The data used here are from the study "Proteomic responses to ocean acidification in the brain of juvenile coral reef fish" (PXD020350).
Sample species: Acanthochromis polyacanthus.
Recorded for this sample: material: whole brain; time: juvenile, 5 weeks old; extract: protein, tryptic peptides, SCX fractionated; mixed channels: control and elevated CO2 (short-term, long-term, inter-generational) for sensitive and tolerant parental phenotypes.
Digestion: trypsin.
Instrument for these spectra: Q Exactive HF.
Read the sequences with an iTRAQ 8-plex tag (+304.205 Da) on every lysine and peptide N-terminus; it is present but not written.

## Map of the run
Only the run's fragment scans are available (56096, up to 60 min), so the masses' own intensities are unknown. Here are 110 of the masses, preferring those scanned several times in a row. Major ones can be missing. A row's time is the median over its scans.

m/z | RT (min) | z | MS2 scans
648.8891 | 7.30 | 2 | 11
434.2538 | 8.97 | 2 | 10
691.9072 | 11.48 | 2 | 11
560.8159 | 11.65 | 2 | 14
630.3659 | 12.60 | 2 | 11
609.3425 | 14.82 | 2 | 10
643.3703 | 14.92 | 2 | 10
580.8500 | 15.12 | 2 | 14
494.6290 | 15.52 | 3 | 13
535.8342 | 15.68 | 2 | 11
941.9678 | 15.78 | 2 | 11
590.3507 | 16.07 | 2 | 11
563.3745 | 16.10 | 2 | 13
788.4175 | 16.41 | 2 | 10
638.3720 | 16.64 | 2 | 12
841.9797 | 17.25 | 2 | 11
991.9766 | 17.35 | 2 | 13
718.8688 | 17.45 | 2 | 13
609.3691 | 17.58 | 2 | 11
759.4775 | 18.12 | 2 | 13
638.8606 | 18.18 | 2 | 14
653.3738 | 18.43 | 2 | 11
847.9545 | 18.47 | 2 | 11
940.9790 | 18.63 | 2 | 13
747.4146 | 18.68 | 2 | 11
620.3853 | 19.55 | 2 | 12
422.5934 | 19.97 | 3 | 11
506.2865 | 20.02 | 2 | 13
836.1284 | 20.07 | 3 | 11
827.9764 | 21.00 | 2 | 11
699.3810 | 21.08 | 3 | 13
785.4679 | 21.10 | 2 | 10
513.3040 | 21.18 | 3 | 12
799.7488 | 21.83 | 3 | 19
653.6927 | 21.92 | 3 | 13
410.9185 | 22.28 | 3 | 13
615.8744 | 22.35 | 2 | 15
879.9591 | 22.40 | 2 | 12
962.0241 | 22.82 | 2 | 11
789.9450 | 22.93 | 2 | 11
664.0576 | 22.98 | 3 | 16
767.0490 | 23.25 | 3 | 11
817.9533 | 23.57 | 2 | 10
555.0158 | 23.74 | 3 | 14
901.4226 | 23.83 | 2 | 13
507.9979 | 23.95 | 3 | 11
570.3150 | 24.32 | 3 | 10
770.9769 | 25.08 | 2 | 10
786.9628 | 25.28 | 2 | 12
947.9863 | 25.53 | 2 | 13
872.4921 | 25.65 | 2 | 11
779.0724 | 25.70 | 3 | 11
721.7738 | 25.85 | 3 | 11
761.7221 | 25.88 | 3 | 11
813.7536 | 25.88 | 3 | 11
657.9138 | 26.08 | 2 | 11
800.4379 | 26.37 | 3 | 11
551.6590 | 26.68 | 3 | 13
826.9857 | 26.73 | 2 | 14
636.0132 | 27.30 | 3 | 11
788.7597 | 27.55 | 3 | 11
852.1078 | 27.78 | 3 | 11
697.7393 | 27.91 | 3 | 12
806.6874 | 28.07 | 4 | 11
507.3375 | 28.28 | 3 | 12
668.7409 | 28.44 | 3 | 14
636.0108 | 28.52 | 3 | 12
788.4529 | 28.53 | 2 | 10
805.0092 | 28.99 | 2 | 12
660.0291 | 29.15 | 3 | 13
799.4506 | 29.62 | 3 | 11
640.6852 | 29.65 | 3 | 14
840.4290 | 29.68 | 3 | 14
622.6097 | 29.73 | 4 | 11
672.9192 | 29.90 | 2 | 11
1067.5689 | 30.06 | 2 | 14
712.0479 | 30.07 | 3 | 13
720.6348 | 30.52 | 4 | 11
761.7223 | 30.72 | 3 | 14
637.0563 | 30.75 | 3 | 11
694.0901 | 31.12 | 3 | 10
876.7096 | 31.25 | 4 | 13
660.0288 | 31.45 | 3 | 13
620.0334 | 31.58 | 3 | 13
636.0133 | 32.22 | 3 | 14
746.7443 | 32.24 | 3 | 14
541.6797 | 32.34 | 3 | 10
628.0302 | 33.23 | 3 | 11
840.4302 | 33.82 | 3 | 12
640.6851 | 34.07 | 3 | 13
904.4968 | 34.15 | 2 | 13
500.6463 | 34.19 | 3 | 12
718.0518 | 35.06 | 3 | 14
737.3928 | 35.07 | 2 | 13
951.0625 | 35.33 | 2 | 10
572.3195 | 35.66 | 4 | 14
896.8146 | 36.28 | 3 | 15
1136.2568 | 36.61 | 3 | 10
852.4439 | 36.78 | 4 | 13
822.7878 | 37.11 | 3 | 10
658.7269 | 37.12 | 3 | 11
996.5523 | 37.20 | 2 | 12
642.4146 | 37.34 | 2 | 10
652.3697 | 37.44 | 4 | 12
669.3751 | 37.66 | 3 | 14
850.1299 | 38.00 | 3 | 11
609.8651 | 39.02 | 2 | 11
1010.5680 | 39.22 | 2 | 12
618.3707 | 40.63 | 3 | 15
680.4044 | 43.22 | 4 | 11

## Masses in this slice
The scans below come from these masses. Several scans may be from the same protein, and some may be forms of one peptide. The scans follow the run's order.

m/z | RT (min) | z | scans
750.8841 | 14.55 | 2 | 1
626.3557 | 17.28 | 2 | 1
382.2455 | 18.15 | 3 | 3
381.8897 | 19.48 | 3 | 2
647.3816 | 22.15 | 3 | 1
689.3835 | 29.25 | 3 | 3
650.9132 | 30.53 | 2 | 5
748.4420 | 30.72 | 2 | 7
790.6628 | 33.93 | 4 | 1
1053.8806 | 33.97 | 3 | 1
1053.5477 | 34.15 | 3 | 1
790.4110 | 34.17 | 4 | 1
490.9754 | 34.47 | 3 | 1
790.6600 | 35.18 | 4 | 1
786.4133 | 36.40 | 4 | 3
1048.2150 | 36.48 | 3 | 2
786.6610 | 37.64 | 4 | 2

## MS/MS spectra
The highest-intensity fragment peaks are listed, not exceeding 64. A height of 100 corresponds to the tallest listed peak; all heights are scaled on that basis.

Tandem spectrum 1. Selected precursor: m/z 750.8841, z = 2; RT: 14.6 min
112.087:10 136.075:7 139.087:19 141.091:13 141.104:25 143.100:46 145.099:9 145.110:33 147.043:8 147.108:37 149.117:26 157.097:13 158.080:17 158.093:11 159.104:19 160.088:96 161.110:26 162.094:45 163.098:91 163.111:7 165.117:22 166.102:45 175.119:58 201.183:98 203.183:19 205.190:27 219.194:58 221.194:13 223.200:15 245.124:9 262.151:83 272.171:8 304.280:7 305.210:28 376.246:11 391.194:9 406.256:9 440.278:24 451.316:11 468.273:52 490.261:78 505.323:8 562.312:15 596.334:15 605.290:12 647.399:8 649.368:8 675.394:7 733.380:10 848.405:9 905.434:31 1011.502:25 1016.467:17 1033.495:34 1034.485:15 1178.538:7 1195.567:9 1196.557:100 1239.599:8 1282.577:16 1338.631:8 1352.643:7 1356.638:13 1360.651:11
What each peak is: y1 175.119; y2 262.151; y3 391.194; y4 490.261; y5 605.290; y8 848.405; y9 905.434; y10 1033.495; b1 468.273; b2 596.334; b7 1011.502; b9 1239.599; y1-NH3 158.093; y2-NH3 245.124; y10-NH3 1016.467; a1 440.278; immonium R-NH3 112.087; immonium Y 136.075; intact tag 305.210
Sequence: YQGGSVDVESR (prob. 99%)
Source protein: Tetratricopeptide repeat, ankyrin repeat and coiled-coil containing 2 (A0A3Q1EMM4)

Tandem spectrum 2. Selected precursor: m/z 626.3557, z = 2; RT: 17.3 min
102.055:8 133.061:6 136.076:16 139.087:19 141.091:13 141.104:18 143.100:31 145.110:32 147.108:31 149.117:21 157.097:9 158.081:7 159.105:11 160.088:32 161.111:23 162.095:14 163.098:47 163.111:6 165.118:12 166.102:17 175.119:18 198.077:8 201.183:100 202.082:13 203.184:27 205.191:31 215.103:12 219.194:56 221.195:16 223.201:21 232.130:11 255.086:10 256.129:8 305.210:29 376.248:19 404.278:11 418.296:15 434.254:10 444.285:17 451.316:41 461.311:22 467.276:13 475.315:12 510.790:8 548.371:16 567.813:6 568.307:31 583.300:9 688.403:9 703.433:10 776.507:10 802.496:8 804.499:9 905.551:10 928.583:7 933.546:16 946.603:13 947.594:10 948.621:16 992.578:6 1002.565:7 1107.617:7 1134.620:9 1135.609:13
What each peak is: y2 232.130; b1 461.311; b4 804.499; b5 933.546; b5^2+ 467.276; b6^2+ 510.790; b7 1134.620; b7^2+ 567.813; y2-NH3 215.103; b3-NH3 688.403; b6-H2O 1002.565; a4 776.507; a5 905.551; immonium E 102.055; intact tag 305.210
Sequence: RPFVESNV (prob. 90%)
Source protein: Tetratricopeptide repeat, ankyrin repeat and coiled-coil containing 2 (A0A3Q1EMM4)

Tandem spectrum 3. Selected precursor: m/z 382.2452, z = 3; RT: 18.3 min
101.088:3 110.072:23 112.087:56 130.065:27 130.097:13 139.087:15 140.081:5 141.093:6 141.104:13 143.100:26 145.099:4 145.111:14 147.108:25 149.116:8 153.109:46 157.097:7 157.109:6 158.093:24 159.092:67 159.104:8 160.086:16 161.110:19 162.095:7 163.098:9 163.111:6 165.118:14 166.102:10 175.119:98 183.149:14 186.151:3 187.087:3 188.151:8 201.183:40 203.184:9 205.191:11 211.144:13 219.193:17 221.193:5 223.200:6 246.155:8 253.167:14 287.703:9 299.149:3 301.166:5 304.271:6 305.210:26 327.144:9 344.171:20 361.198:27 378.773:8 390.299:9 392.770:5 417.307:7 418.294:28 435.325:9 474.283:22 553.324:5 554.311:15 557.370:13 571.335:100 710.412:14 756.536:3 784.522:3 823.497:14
What each peak is: none made
Sequence: no reliable match

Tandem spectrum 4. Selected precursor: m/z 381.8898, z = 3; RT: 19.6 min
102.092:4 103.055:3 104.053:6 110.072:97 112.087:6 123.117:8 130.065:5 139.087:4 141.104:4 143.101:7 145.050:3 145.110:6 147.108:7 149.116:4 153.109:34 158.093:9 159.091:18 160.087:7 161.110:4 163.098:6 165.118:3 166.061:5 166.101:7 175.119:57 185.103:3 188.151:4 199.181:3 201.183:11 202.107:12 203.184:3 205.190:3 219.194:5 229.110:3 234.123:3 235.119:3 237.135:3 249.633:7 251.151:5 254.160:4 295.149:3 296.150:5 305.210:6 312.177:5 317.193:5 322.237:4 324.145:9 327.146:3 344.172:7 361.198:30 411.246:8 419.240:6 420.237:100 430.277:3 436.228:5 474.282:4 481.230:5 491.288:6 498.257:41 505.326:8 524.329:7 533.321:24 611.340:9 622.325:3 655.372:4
What each peak is: y1 175.119; y5 611.340; b1 420.237; b2 533.321; y1-NH3 158.093; y2-H2O 254.160; a2 505.326; immonium R-NH3 112.087
Sequence: DLPLEPR (prob. 60%)
Source protein: Serpin peptidase inhibitor, clade C (antithrombin), member 1 (A0A3Q1EMQ8), if the peptide is right

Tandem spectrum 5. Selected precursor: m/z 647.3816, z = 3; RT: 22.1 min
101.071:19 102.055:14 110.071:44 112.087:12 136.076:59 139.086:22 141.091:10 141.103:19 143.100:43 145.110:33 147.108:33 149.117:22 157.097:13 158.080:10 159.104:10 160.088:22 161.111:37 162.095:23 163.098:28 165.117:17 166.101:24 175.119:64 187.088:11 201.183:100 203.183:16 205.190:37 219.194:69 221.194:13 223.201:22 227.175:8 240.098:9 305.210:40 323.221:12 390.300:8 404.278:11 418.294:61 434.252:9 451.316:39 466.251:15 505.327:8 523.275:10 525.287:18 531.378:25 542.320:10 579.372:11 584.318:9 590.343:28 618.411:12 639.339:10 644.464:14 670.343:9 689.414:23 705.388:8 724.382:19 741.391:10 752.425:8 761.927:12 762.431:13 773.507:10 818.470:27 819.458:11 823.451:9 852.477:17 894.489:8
What each peak is: y1 175.119; y4 542.320; y11^2+ 584.318; y13^2+ 705.388; y14^2+ 761.927; b1 418.294; b2 531.378; b3 644.464; b4 773.507; y4-NH3 525.287; y6-NH3 724.382; y7-NH3 823.451; y8-NH3 894.489; a1 390.300; immonium Q 101.071; immonium E 102.055; immonium R-NH3 112.087; intact tag 305.210; y14^2+ iso1 762.431
Sequence: LLLEQGAAVAQPNRR (prob. 90%)
Source protein: Tetratricopeptide repeat, ankyrin repeat and coiled-coil containing 2 (A0A3Q1EMM4)

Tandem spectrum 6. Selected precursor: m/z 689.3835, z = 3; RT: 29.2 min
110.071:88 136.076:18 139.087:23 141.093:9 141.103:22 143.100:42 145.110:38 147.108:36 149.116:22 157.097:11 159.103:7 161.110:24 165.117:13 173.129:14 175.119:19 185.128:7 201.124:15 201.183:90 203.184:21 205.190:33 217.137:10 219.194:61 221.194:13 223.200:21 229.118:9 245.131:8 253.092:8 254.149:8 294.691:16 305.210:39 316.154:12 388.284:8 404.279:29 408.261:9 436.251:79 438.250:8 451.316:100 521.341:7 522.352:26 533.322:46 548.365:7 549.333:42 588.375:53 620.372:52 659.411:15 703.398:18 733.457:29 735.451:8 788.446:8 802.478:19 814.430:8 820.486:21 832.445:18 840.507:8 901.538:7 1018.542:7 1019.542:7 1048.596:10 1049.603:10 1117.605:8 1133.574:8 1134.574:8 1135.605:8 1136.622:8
What each peak is: y1 451.316; y2 588.375; y2^2+ 294.691; y3 703.398; y4 832.445; y6 1018.542; y7 1133.574; b1 436.251; b2 549.333; b3 620.372; b4 733.457; b5 820.486; b7 1048.596; y4-H2O 814.430; b5-H2O 802.478; a1 408.261; a2 521.341; internal-LS-CO 173.129; internal-IA 185.128; internal-LS 201.124; internal-ID 229.118; internal-DH 253.092; immonium H 110.071; intact tag 305.210; y6 iso1 1019.542; b7 iso1 1049.603; y7 iso1 1134.574
Sequence: MIALSIDSVEDHK (prob. 99%)
Source protein: Peroxiredoxin-6 (A0A3Q1F219)

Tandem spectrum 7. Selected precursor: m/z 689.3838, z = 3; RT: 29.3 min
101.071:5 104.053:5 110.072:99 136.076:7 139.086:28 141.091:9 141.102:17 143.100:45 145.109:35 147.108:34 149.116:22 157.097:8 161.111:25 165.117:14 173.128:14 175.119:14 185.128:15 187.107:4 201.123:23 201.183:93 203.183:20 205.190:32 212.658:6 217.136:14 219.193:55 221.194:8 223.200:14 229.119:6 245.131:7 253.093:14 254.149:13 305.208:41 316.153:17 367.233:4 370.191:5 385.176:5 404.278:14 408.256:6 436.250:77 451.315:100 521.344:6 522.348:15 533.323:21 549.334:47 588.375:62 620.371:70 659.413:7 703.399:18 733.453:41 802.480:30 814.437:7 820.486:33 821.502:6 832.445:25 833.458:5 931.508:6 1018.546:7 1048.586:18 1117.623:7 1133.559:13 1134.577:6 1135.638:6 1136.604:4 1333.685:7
The same precursor as scan 6 and at about the same time. Shared peaks include scan 6's b5, b7, y1, y2, y3, y4, y6 and y7.
What each peak is: y1 451.315; y2 588.375; y3 703.399; y4 832.445; y5 931.508; y6 1018.546; y7 1133.559; y9 1333.685; b1 436.250; b2 549.334; b3 620.371; b4 733.453; b5 820.486; b7 1048.586; y4-H2O 814.437; b5-H2O 802.480; b8-H2O 1117.623; a1 408.256; a2 521.344; internal-LS-CO 173.128; internal-IA 185.128; internal-SV 187.107; internal-LS 201.123; internal-ID 229.119; internal-DH 253.093; immonium M 104.053; immonium H 110.072; intact tag 305.208
Sequence: MIALSIDSVEDHK (prob. 99%)
Source protein: Peroxiredoxin-6 (A0A3Q1F219)

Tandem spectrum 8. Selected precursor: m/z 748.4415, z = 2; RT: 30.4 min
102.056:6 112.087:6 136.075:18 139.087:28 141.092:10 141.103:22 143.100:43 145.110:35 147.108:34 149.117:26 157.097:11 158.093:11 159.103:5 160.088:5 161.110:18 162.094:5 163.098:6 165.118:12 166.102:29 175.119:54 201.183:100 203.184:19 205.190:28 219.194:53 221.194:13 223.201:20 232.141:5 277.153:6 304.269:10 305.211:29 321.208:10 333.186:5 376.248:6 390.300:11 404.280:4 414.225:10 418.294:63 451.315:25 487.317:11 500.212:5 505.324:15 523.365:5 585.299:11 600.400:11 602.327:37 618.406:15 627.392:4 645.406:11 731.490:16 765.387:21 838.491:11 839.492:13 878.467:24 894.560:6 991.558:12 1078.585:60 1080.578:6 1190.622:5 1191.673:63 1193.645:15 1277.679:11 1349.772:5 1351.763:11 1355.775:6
What each peak is: y1 175.119; y2 232.141; y3 333.186; y6 602.327; y7 765.387; y8 878.467; y9 991.558; y10 1078.585; b1 418.294; b2 505.324; b3 618.406; b4 731.490; b5 894.560; y1-NH3 158.093; y6-NH3 585.299; b2-H2O 487.317; b3-H2O 600.400; a1 390.300; immonium R-NH3 112.087; immonium Y 136.075; intact tag 305.211
Sequence: LSILYPATTGR (prob. 75%); else LSLLYPATTGR (prob. 25%)
Source protein: Peroxiredoxin-6 (A0A3Q1F219)

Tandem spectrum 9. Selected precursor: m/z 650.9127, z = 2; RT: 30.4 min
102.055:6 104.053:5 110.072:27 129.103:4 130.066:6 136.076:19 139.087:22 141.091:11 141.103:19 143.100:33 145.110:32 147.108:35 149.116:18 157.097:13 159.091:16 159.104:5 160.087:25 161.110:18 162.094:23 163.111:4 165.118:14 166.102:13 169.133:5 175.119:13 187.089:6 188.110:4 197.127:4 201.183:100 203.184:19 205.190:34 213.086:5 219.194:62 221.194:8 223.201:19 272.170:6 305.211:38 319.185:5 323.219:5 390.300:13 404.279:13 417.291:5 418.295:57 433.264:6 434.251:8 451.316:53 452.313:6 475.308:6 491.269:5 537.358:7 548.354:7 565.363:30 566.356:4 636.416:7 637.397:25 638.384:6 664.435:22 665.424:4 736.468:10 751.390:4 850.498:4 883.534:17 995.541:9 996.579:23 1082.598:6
What each peak is: none made
Sequence: no reliable match

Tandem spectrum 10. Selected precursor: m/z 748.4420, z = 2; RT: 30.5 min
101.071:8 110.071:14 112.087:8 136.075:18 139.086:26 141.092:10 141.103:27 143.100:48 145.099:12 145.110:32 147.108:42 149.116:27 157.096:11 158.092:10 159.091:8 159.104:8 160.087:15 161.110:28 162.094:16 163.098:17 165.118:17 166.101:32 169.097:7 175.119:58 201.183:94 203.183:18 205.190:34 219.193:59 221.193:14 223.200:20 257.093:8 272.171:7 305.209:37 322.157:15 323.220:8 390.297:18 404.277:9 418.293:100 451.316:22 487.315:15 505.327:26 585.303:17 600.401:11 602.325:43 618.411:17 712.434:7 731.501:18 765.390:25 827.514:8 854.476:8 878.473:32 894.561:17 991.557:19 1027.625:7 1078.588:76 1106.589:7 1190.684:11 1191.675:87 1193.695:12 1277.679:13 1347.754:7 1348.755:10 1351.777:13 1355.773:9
What each peak is: y1 175.119; y6 602.325; y7 765.390; y8 878.473; y9 991.557; y10 1078.588; b1 418.293; b2 505.327; b3 618.411; b4 731.501; b5 894.561; y1-NH3 158.092; y6-NH3 585.303; b2-H2O 487.315; b3-H2O 600.401; a1 390.297; immonium R-NH3 112.087; immonium Y 136.075
Sequence: LSILYPATTGR (prob. 75%); else LSLLYPATTGR (prob. 25%)
Source protein: Peroxiredoxin-6 (A0A3Q1F219)

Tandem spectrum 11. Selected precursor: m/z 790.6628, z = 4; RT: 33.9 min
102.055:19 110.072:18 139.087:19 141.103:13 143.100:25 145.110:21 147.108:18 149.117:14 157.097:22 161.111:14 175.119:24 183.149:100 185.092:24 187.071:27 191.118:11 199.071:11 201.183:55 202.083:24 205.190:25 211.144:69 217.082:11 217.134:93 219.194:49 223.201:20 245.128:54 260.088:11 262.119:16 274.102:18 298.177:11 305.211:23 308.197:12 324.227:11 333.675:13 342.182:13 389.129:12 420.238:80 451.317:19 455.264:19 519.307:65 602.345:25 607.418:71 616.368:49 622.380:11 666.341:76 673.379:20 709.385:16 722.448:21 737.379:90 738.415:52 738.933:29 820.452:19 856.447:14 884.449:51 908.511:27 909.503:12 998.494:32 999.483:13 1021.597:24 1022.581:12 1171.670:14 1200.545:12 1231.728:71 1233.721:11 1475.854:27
What each peak is: y1 175.119; y2 607.418; y3 722.448; y5 908.511; y6 1021.597; y8 1231.728; y8^2+ 616.368; y10 1475.854; b1 420.238; b2 519.307; b3 666.341; b4 737.379; b5 884.449; b6 998.494; b8 1200.545; y4-NH3 820.452; b3-CH4SO 602.345; b4-CH4SO 673.379; a4 709.385; a5 856.447; internal-SDG 260.088; internal-GES 274.102; internal-SPL 298.177; internal-PLP 308.197; internal-PII 324.227; internal-PFP 342.182; internal-SDGE 389.129; internal-PLPF 455.264; immonium E 102.055; intact tag 305.211
Sequence: DVM(ox)AFNSDGESPLPFPIIADDKR picked at isotope +1 (prob. 98%)
Source protein: Peroxiredoxin-6 (A0A3Q1F219)

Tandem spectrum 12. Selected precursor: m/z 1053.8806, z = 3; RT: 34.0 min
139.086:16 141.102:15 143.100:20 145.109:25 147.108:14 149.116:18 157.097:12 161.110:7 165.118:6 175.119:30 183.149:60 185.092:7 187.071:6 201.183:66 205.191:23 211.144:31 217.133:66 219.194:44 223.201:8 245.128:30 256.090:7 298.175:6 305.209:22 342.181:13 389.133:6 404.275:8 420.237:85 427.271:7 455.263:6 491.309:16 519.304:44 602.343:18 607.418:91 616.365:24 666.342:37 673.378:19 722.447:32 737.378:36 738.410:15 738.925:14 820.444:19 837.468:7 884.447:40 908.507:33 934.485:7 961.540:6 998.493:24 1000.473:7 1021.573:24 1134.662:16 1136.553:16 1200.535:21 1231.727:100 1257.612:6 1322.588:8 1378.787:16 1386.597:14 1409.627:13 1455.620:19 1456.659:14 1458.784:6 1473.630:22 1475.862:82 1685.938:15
What each peak is: y1 175.119; y2 607.418; y3 722.447; y4 837.468; y5 908.507; y7 1134.662; y8 1231.727; y8^2+ 616.365; y9 1378.787; y10 1475.862; b1 420.237; b2 519.304; b3 666.342; b4 737.378; b5 884.447; b6 998.493; b8 1200.535; b10 1386.597; b11 1473.630; y4-NH3 820.444; b3-CH4SO 602.343; b4-CH4SO 673.378; b6-CH4SO 934.485; b8-CH4SO 1136.553; b11-H2O 1455.620; a2 491.309; internal-SP-CO 157.097; internal-PL-CO 183.149; internal-SP 185.092; internal-GE 187.071; internal-PL 211.144; internal-PF-CO 217.133; internal-PF 245.128; internal-SPL 298.175; internal-PFP 342.181; internal-PLPF 455.263
Sequence: DVM(ox)AFNSDGESPLPFPIIADDKR picked at isotope +1 (prob. 99%)
Source protein: Peroxiredoxin-6 (A0A3Q1F219)

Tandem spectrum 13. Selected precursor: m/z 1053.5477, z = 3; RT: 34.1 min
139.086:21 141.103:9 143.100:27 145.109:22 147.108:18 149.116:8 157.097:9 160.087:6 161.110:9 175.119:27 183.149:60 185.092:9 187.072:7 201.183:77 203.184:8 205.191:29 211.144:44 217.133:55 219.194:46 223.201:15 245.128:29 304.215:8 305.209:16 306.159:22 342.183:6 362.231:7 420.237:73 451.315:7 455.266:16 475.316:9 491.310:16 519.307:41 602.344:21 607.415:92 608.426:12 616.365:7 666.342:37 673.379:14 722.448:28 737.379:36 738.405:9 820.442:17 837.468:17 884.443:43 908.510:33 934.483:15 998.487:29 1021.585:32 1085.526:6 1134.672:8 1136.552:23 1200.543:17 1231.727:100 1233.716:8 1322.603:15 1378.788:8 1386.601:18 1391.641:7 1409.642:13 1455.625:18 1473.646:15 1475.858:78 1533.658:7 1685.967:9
What each peak is: y1 175.119; y2 607.415; y2^2+ 304.215; y3 722.448; y4 837.468; y5 908.510; y6 1021.585; y7 1134.672; y8 1231.727; y8^2+ 616.365; y9 1378.788; y10 1475.858; y12 1685.967; b1 420.237; b2 519.307; b3 666.342; b4 737.379; b5 884.443; b6 998.487; b7 1085.526; b8 1200.543; b10 1386.601; b11 1473.646; y4-NH3 820.442; b3-CH4SO 602.344; b4-CH4SO 673.379; b6-CH4SO 934.483; b8-CH4SO 1136.552; b10-CH4SO 1322.603; b11-CH4SO 1409.642; b11-H2O 1455.625; a2 491.310; internal-SP-CO 157.097; internal-PL-CO 183.149; internal-SP 185.092; internal-GE 187.072; internal-PL 211.144; internal-PF-CO 217.133; internal-PF 245.128; internal-PLPF 455.266; intact tag 305.209
Sequence: DVM(ox)AFNSDGESPLPFPIIADDKR (prob. 99%)
Source protein: Peroxiredoxin-6 (A0A3Q1F219)

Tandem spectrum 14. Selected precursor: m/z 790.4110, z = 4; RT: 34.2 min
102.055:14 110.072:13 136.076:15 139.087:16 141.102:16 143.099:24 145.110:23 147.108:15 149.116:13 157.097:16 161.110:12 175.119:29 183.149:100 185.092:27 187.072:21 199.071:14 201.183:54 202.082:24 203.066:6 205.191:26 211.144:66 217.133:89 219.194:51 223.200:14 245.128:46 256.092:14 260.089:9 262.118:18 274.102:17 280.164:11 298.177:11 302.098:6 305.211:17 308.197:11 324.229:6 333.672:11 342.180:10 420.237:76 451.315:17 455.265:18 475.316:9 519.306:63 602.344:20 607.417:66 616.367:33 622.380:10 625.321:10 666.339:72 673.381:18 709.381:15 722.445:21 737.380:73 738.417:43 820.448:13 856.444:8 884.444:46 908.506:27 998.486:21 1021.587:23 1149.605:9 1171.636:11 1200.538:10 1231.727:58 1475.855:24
Same neutral mass as scan 13, at another charge and at about the same time. Shared peaks include that scan's y1, y2, y3, y5, y6, y8, y8^2+ and y10.
What each peak is: y1 175.119; y2 607.417; y3 722.445; y5 908.506; y6 1021.587; y8 1231.727; y8^2+ 616.367; y10 1475.855; b1 420.237; b2 519.306; b3 666.339; b4 737.380; b5 884.444; b6 998.486; b8 1200.538; y4-NH3 820.448; b3-CH4SO 602.344; b4-CH4SO 673.381; a4 709.381; internal-SP-CO 157.097; internal-PL-CO 183.149; internal-SP 185.092; internal-GE 187.072; internal-NS 202.082; internal-SD 203.066; internal-PL 211.144; internal-PF-CO 217.133; internal-PF 245.128; internal-GES-H2O 256.092; internal-SDG 260.089; internal-FN 262.118; internal-GES 274.102; internal-SPL-H2O 280.164; internal-SPL 298.177; internal-DGE 302.098; internal-PLP 308.197; internal-PII 324.229; internal-PFP 342.180; internal-PLPF 455.265; internal-PIIADD 625.321; immonium E 102.055; intact tag 305.211
Sequence: DVM(ox)AFNSDGESPLPFPIIADDKR (prob. 99%)
Source protein: Peroxiredoxin-6 (A0A3Q1F219)

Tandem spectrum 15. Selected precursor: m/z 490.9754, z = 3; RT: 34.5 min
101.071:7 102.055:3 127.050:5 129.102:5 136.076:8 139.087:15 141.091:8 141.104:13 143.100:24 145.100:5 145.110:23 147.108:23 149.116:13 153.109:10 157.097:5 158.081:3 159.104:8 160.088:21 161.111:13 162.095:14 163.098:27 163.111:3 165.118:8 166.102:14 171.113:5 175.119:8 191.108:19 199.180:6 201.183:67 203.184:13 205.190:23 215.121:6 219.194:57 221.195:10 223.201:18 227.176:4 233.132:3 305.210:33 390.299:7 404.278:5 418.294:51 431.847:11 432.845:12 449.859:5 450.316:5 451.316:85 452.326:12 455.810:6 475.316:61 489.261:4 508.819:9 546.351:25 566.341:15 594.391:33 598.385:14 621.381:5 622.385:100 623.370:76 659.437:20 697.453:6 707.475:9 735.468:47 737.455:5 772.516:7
What each peak is: y1 451.316; y2 566.341; y3 623.370; b1 418.294; b2 475.316; b3 622.385; b4 735.468; a1 390.299; a3 594.391; a4 707.475; internal-LG 171.113; internal-LL-CO 199.180; internal-LL 227.176; intact tag 305.210
Sequence: LGFLLGDK (prob. 99%)
Source protein: Tetratricopeptide repeat, ankyrin repeat and coiled-coil containing 2 (A0A3Q1EMM4)

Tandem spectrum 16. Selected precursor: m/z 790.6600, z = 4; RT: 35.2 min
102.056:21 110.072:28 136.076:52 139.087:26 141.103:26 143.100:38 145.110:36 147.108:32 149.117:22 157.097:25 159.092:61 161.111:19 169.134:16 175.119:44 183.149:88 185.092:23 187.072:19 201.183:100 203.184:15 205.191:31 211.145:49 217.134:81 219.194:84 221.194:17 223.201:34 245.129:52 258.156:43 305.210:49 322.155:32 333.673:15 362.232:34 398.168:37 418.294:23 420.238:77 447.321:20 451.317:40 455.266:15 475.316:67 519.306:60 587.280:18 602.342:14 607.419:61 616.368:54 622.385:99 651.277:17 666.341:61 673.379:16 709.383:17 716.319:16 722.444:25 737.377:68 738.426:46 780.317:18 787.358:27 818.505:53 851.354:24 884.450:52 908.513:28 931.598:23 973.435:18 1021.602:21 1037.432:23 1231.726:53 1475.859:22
What each peak is: y1 175.119; y2 607.419; y3 722.444; y5 908.513; y6 1021.602; y8 1231.726; y8^2+ 616.368; y10 1475.859; y10^2+ 738.426; b1 420.238; b2 519.306; b3 666.341; b4 737.377; b5 884.450; b3-CH4SO 602.342; b4-CH4SO 673.379; a4 709.383; internal-PLPF 455.266; immonium E 102.056; intact tag 305.210
Sequence: DVM(ox)AFNSDGESPLPFPIIADDKR picked at isotope +1 (prob. 60%); else DVM(ox)AFN(deam)SDGESPLPFPIIADDKR (prob. 25%)
Source protein: Peroxiredoxin-6 (A0A3Q1F219)

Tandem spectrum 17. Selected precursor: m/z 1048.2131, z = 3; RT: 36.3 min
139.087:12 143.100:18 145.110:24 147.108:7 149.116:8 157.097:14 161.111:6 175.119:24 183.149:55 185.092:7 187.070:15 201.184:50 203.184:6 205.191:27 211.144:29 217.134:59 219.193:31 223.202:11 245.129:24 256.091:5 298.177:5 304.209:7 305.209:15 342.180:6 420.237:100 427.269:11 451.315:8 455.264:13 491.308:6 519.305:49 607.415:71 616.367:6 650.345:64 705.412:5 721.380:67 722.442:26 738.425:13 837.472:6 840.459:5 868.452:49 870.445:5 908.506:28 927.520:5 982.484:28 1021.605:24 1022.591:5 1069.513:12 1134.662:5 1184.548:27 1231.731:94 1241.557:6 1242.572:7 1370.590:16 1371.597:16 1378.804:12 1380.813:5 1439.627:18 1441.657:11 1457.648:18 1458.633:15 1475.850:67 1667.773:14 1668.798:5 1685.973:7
Relative to scan 14, the neutral mass is about 16.00 Da lighter. Recurring here: scan 14's y1, y2, y3, y5, y6, y8, y8^2+ and y10. Shifted by that mass: scan 14's b3 to 650.345, b4 to 721.380, b5 to 868.452, b6 to 982.484, b8 to 1184.548.
What each peak is: y1 175.119; y2 607.415; y2^2+ 304.209; y3 722.442; y4 837.472; y5 908.506; y6 1021.605; y7 1134.662; y8 1231.731; y8^2+ 616.367; y9 1378.804; y10 1475.850; y10^2+ 738.425; y12 1685.973; b1 420.237; b2 519.305; b3 650.345; b4 721.380; b5 868.452; b6 982.484; b7 1069.513; b8 1184.548; b9 1241.557; b10 1370.590; b11 1457.648; b13 1667.773; y3-NH3 705.412; b11-H2O 1439.627; a2 491.308; a5 840.459; internal-SP-CO 157.097; internal-PL-CO 183.149; internal-SP 185.092; internal-GE 187.070; internal-PL 211.144; internal-PF-CO 217.134; internal-PF 245.129; internal-SPL 298.177; internal-PFP 342.180; internal-PLPF 455.264; intact tag 305.209; b10 iso1 1371.597
Sequence: DVMAFNSDGESPLPFPIIADDKR (prob. 99%)
Source protein: Peroxiredoxin-6 (A0A3Q1F219)

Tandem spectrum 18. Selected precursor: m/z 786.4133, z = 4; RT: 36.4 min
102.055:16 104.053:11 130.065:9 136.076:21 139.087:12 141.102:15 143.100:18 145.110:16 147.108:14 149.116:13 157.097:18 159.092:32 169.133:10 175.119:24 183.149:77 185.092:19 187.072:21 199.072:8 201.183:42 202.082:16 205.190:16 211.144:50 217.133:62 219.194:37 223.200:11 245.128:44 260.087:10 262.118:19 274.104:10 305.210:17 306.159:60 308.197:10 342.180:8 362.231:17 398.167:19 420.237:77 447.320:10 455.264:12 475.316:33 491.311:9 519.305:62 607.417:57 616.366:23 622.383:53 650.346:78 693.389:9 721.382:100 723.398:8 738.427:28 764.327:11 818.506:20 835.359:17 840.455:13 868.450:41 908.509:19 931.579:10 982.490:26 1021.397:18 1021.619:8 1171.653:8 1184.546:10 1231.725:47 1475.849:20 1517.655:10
Same neutral mass as scan 17, in a different charge state and at about the same time. The peaks in common include scan 17's b8, y1, y2, y5, y8, y8^2+, y10 and y10^2+.
What each peak is: y1 175.119; y2 607.417; y5 908.509; y8 1231.725; y8^2+ 616.366; y10 1475.849; y10^2+ 738.427; b1 420.237; b2 519.305; b3 650.346; b4 721.382; b5 868.450; b6 982.490; b8 1184.546; a2 491.311; a4 693.389; a5 840.455; internal-SDG 260.087; internal-GES 274.104; internal-PLP 308.197; internal-PFP 342.180; internal-PLPF 455.264; immonium E 102.055; immonium M 104.053; intact tag 305.210
Sequence: DVMAFNSDGESPLPFPIIADDKR (prob. 99%)
Source protein: Peroxiredoxin-6 (A0A3Q1F219)
Probably mixed in: GIFPVLYTKPANDVWAEDVDMR, charge 4, m/z 786.92; its peaks: y2 306.159; b2 475.316; b3 622.383; b5 818.506; y7 835.359; y13 1517.655

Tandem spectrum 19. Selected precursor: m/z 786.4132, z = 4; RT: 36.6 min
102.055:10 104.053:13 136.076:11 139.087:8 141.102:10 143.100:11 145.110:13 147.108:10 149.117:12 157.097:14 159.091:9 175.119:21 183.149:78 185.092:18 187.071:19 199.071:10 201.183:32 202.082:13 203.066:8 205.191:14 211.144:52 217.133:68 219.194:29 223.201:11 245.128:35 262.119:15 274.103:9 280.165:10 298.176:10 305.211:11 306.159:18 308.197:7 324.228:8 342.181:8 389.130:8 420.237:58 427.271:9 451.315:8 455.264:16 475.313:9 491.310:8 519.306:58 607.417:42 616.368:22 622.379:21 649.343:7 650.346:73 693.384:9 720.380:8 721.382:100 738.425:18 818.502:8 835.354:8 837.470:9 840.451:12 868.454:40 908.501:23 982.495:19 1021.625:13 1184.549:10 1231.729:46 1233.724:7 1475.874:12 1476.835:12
The same precursor as scan 18 and at about the same time. Recurring here: scan 18's b6, b8, y1, y2, y5, y8, y8^2+ and y10^2+.
What each peak is: y1 175.119; y2 607.417; y4 837.470; y5 908.501; y8 1231.729; y8^2+ 616.368; y10^2+ 738.425; b1 420.237; b2 519.306; b3 650.346; b4 721.382; b5 868.454; b6 982.495; b8 1184.549; a2 491.310; a4 693.384; a5 840.451; internal-SP-CO 157.097; internal-PL-CO 183.149; internal-SP 185.092; internal-GE 187.071; internal-NS 202.082; internal-SD 203.066; internal-PL 211.144; internal-PF-CO 217.133; internal-PF 245.128; internal-FN 262.119; internal-GES 274.103; internal-SPL-H2O 280.165; internal-SPL 298.176; internal-PLP 308.197; internal-PII 324.228; internal-PFP 342.181; internal-SDGE 389.130; internal-PLPF 455.264; immonium E 102.055; immonium M 104.053; intact tag 305.211
Sequence: DVMAFNSDGESPLPFPIIADDKR (prob. 99%)
Source protein: Peroxiredoxin-6 (A0A3Q1F219)

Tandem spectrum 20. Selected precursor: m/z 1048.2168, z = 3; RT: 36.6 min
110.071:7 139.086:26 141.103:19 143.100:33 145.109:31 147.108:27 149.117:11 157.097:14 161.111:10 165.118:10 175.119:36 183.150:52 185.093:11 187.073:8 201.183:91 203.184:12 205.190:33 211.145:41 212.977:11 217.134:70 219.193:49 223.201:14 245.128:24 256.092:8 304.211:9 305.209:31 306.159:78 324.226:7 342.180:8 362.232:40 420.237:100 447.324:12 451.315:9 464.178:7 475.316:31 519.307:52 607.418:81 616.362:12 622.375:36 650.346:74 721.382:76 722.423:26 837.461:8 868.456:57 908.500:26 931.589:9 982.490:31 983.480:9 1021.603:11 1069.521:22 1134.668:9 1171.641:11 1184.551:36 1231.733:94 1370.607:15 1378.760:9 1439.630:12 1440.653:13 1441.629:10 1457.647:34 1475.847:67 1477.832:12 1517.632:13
Same neutral mass as scan 18, in a different charge state and at about the same time. Recurring here: scan 18's b6, b8, y1, y2, y5, y8, y8^2+ and y10.
What each peak is: y1 175.119; y2 607.418; y2^2+ 304.211; y4 837.461; y5 908.500; y6 1021.603; y7 1134.668; y8 1231.733; y8^2+ 616.362; y10 1475.847; b1 420.237; b2 519.307; b3 650.346; b4 721.382; b5 868.456; b6 982.490; b7 1069.521; b8 1184.551; b10 1370.607; b11 1457.647; b11-H2O 1439.630; internal-SP-CO 157.097; internal-PL-CO 183.150; internal-SP 185.093; internal-PL 211.145; internal-PF-CO 217.134; internal-PF 245.128; internal-PII 324.226; internal-PFP 342.180; internal-FNSD 464.178; intact tag 305.209
Sequence: DVMAFNSDGESPLPFPIIADDKR (prob. 99%)
Source protein: Peroxiredoxin-6 (A0A3Q1F219)

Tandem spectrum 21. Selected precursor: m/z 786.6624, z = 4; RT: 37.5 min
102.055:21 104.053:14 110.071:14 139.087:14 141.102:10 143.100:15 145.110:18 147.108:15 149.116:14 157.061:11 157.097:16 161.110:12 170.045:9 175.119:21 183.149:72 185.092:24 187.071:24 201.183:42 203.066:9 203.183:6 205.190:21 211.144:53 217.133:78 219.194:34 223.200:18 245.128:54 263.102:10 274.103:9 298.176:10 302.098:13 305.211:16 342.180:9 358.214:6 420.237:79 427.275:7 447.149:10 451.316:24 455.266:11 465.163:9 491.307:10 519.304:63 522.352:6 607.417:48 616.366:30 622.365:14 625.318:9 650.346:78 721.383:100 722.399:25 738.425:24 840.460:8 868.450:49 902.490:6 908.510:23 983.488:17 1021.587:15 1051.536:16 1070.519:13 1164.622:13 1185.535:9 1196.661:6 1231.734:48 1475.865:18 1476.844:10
Relative to scan 20, the neutral mass is about 0.99 Da heavier. Shared peaks include that scan's b5, y1, y2, y5, y6, y8, y8^2+ and y10. Shifted by that mass: scan 20's b6 to 983.488, b7 to 1070.519, b8 to 1185.535.
What each peak is: y1 175.119; y2 607.417; y5 908.510; y6 1021.587; y8 1231.734; y8^2+ 616.366; y10 1475.865; y10^2+ 738.425; b1 420.237; b2 519.304; b3 650.346; b4 721.383; b5 868.450; b6 983.488; b7 1070.519; b8 1185.535; a2 491.307; a5 840.460; internal-SP-CO 157.097; internal-PL-CO 183.149; internal-SP 185.092; internal-GE 187.071; internal-N(deam)S 203.066; internal-PL 211.144; internal-PF-CO 217.133; internal-PF 245.128; internal-FN(deam) 263.102; internal-GES 274.103; internal-SPL 298.176; internal-DGE 302.098; internal-PFP 342.180; internal-LPF 358.214; internal-PLPF 455.266; internal-FN(deam)SD 465.163; internal-PIIADD 625.318; immonium E 102.055; immonium M 104.053; intact tag 305.211
Sequence: DVMAFN(deam)SDGESPLPFPIIADDKR (prob. 90%); else DVMAFNSDGESPLPFPIIADDKR picked at isotope +1 (prob. 10%)
Source protein: Peroxiredoxin-6 (A0A3Q1F219)

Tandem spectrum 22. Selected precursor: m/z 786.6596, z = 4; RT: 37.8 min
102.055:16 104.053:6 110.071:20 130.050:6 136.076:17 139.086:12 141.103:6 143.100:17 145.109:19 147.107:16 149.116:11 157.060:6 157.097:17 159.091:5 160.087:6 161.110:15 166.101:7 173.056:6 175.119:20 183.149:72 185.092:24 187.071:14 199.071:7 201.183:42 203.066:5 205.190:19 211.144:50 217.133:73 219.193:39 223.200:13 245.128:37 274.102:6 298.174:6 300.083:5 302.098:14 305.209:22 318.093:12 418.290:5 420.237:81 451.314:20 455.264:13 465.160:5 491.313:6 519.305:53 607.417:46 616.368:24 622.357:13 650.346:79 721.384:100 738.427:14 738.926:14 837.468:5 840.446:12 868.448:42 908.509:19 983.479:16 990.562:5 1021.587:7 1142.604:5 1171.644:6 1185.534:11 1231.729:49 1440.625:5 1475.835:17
The same precursor as scan 21 and at about the same time. Recurring here: that scan's y1, y2, y5, y6, y8, y8^2+, y10 and y10^2+.
What each peak is: y1 175.119; y2 607.417; y4 837.468; y5 908.509; y6 1021.587; y8 1231.729; y8^2+ 616.368; y10 1475.835; y10^2+ 738.427; b1 420.237; b2 519.305; b3 650.346; b4 721.384; b5 868.448; b6 983.479; b8 1185.534; b11-H2O 1440.625; a2 491.313; a3 622.357; internal-SP-CO 157.097; internal-DG 173.056; internal-PL-CO 183.149; internal-SP 185.092; internal-GE 187.071; internal-N(deam)S 203.066; internal-PL 211.144; internal-PF-CO 217.133; internal-PF 245.128; internal-GES 274.102; internal-SPL 298.174; internal-N(deam)SD-H2O 300.083; internal-DGE 302.098; internal-N(deam)SD 318.093; internal-PLPF 455.264; internal-FN(deam)SD 465.160; immonium E 102.055; immonium M 104.053; intact tag 305.209; y10^2+ iso1 738.926
Sequence: DVMAFN(deam)SDGESPLPFPIIADDKR (prob. 98%)
Source protein: Peroxiredoxin-6 (A0A3Q1F219)

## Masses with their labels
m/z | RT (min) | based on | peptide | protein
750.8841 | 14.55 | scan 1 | YQGGSVDVESR | Tetratricopeptide repeat, ankyrin repeat and coiled-coil containing 2 (A0A3Q1EMM4)
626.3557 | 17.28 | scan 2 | RPFVESNV | Tetratricopeptide repeat, ankyrin repeat and coiled-coil containing 2 (A0A3Q1EMM4)
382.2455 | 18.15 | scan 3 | unlabelled | -
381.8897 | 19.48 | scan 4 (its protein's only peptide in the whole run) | DLPLEPR (uncertain) | Serpin peptidase inhibitor, clade C (antithrombin), member 1 (A0A3Q1EMQ8), if the peptide is right (rests on one peptide)
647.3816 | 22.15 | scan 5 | LLLEQGAAVAQPNRR | Tetratricopeptide repeat, ankyrin repeat and coiled-coil containing 2 (A0A3Q1EMM4)
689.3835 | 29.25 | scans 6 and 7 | MIALSIDSVEDHK | Peroxiredoxin-6 (A0A3Q1F219)
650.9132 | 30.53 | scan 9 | unlabelled | -
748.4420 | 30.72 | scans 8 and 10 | LSILYPATTGR (I or L uncertain) | Peroxiredoxin-6 (A0A3Q1F219)
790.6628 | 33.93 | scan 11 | DVM(ox)AFNSDGESPLPFPIIADDKR picked at isotope +1 | Peroxiredoxin-6 (A0A3Q1F219)
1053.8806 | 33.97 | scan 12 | DVM(ox)AFNSDGESPLPFPIIADDKR picked at isotope +1 | Peroxiredoxin-6 (A0A3Q1F219)
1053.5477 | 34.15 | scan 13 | DVM(ox)AFNSDGESPLPFPIIADDKR | Peroxiredoxin-6 (A0A3Q1F219)
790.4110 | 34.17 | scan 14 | DVM(ox)AFNSDGESPLPFPIIADDKR | Peroxiredoxin-6 (A0A3Q1F219)
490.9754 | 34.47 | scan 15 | LGFLLGDK | Tetratricopeptide repeat, ankyrin repeat and coiled-coil containing 2 (A0A3Q1EMM4)
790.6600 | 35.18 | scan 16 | DVM(ox)AFNSDGESPLPFPIIADDKR picked at isotope +1 (uncertain) | Peroxiredoxin-6 (A0A3Q1F219)
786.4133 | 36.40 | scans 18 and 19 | DVMAFNSDGESPLPFPIIADDKR | Peroxiredoxin-6 (A0A3Q1F219)
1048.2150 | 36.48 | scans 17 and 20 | DVMAFNSDGESPLPFPIIADDKR | Peroxiredoxin-6 (A0A3Q1F219)
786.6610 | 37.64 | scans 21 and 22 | DVMAFN(deam)SDGESPLPFPIIADDKR | Peroxiredoxin-6 (A0A3Q1F219)

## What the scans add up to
- Scans 1, 2, 5 and 15: 4 peptides of Tetratricopeptide repeat, ankyrin repeat and coiled-coil containing 2 (A0A3Q1EMM4). These scans cover residues 169-176, 1142-1156, 1762-1772 and 2121-2128 of its 2128 residues.
- Scans 6, 7, 8, 10, 11, 12, 13, 14, 16, 17, 18, 19, 20, 21 and 22: 3 peptides of Peroxiredoxin-6 (A0A3Q1F219). These scans cover residues 67-79, 84-106 and 143-153 of its 221 residues.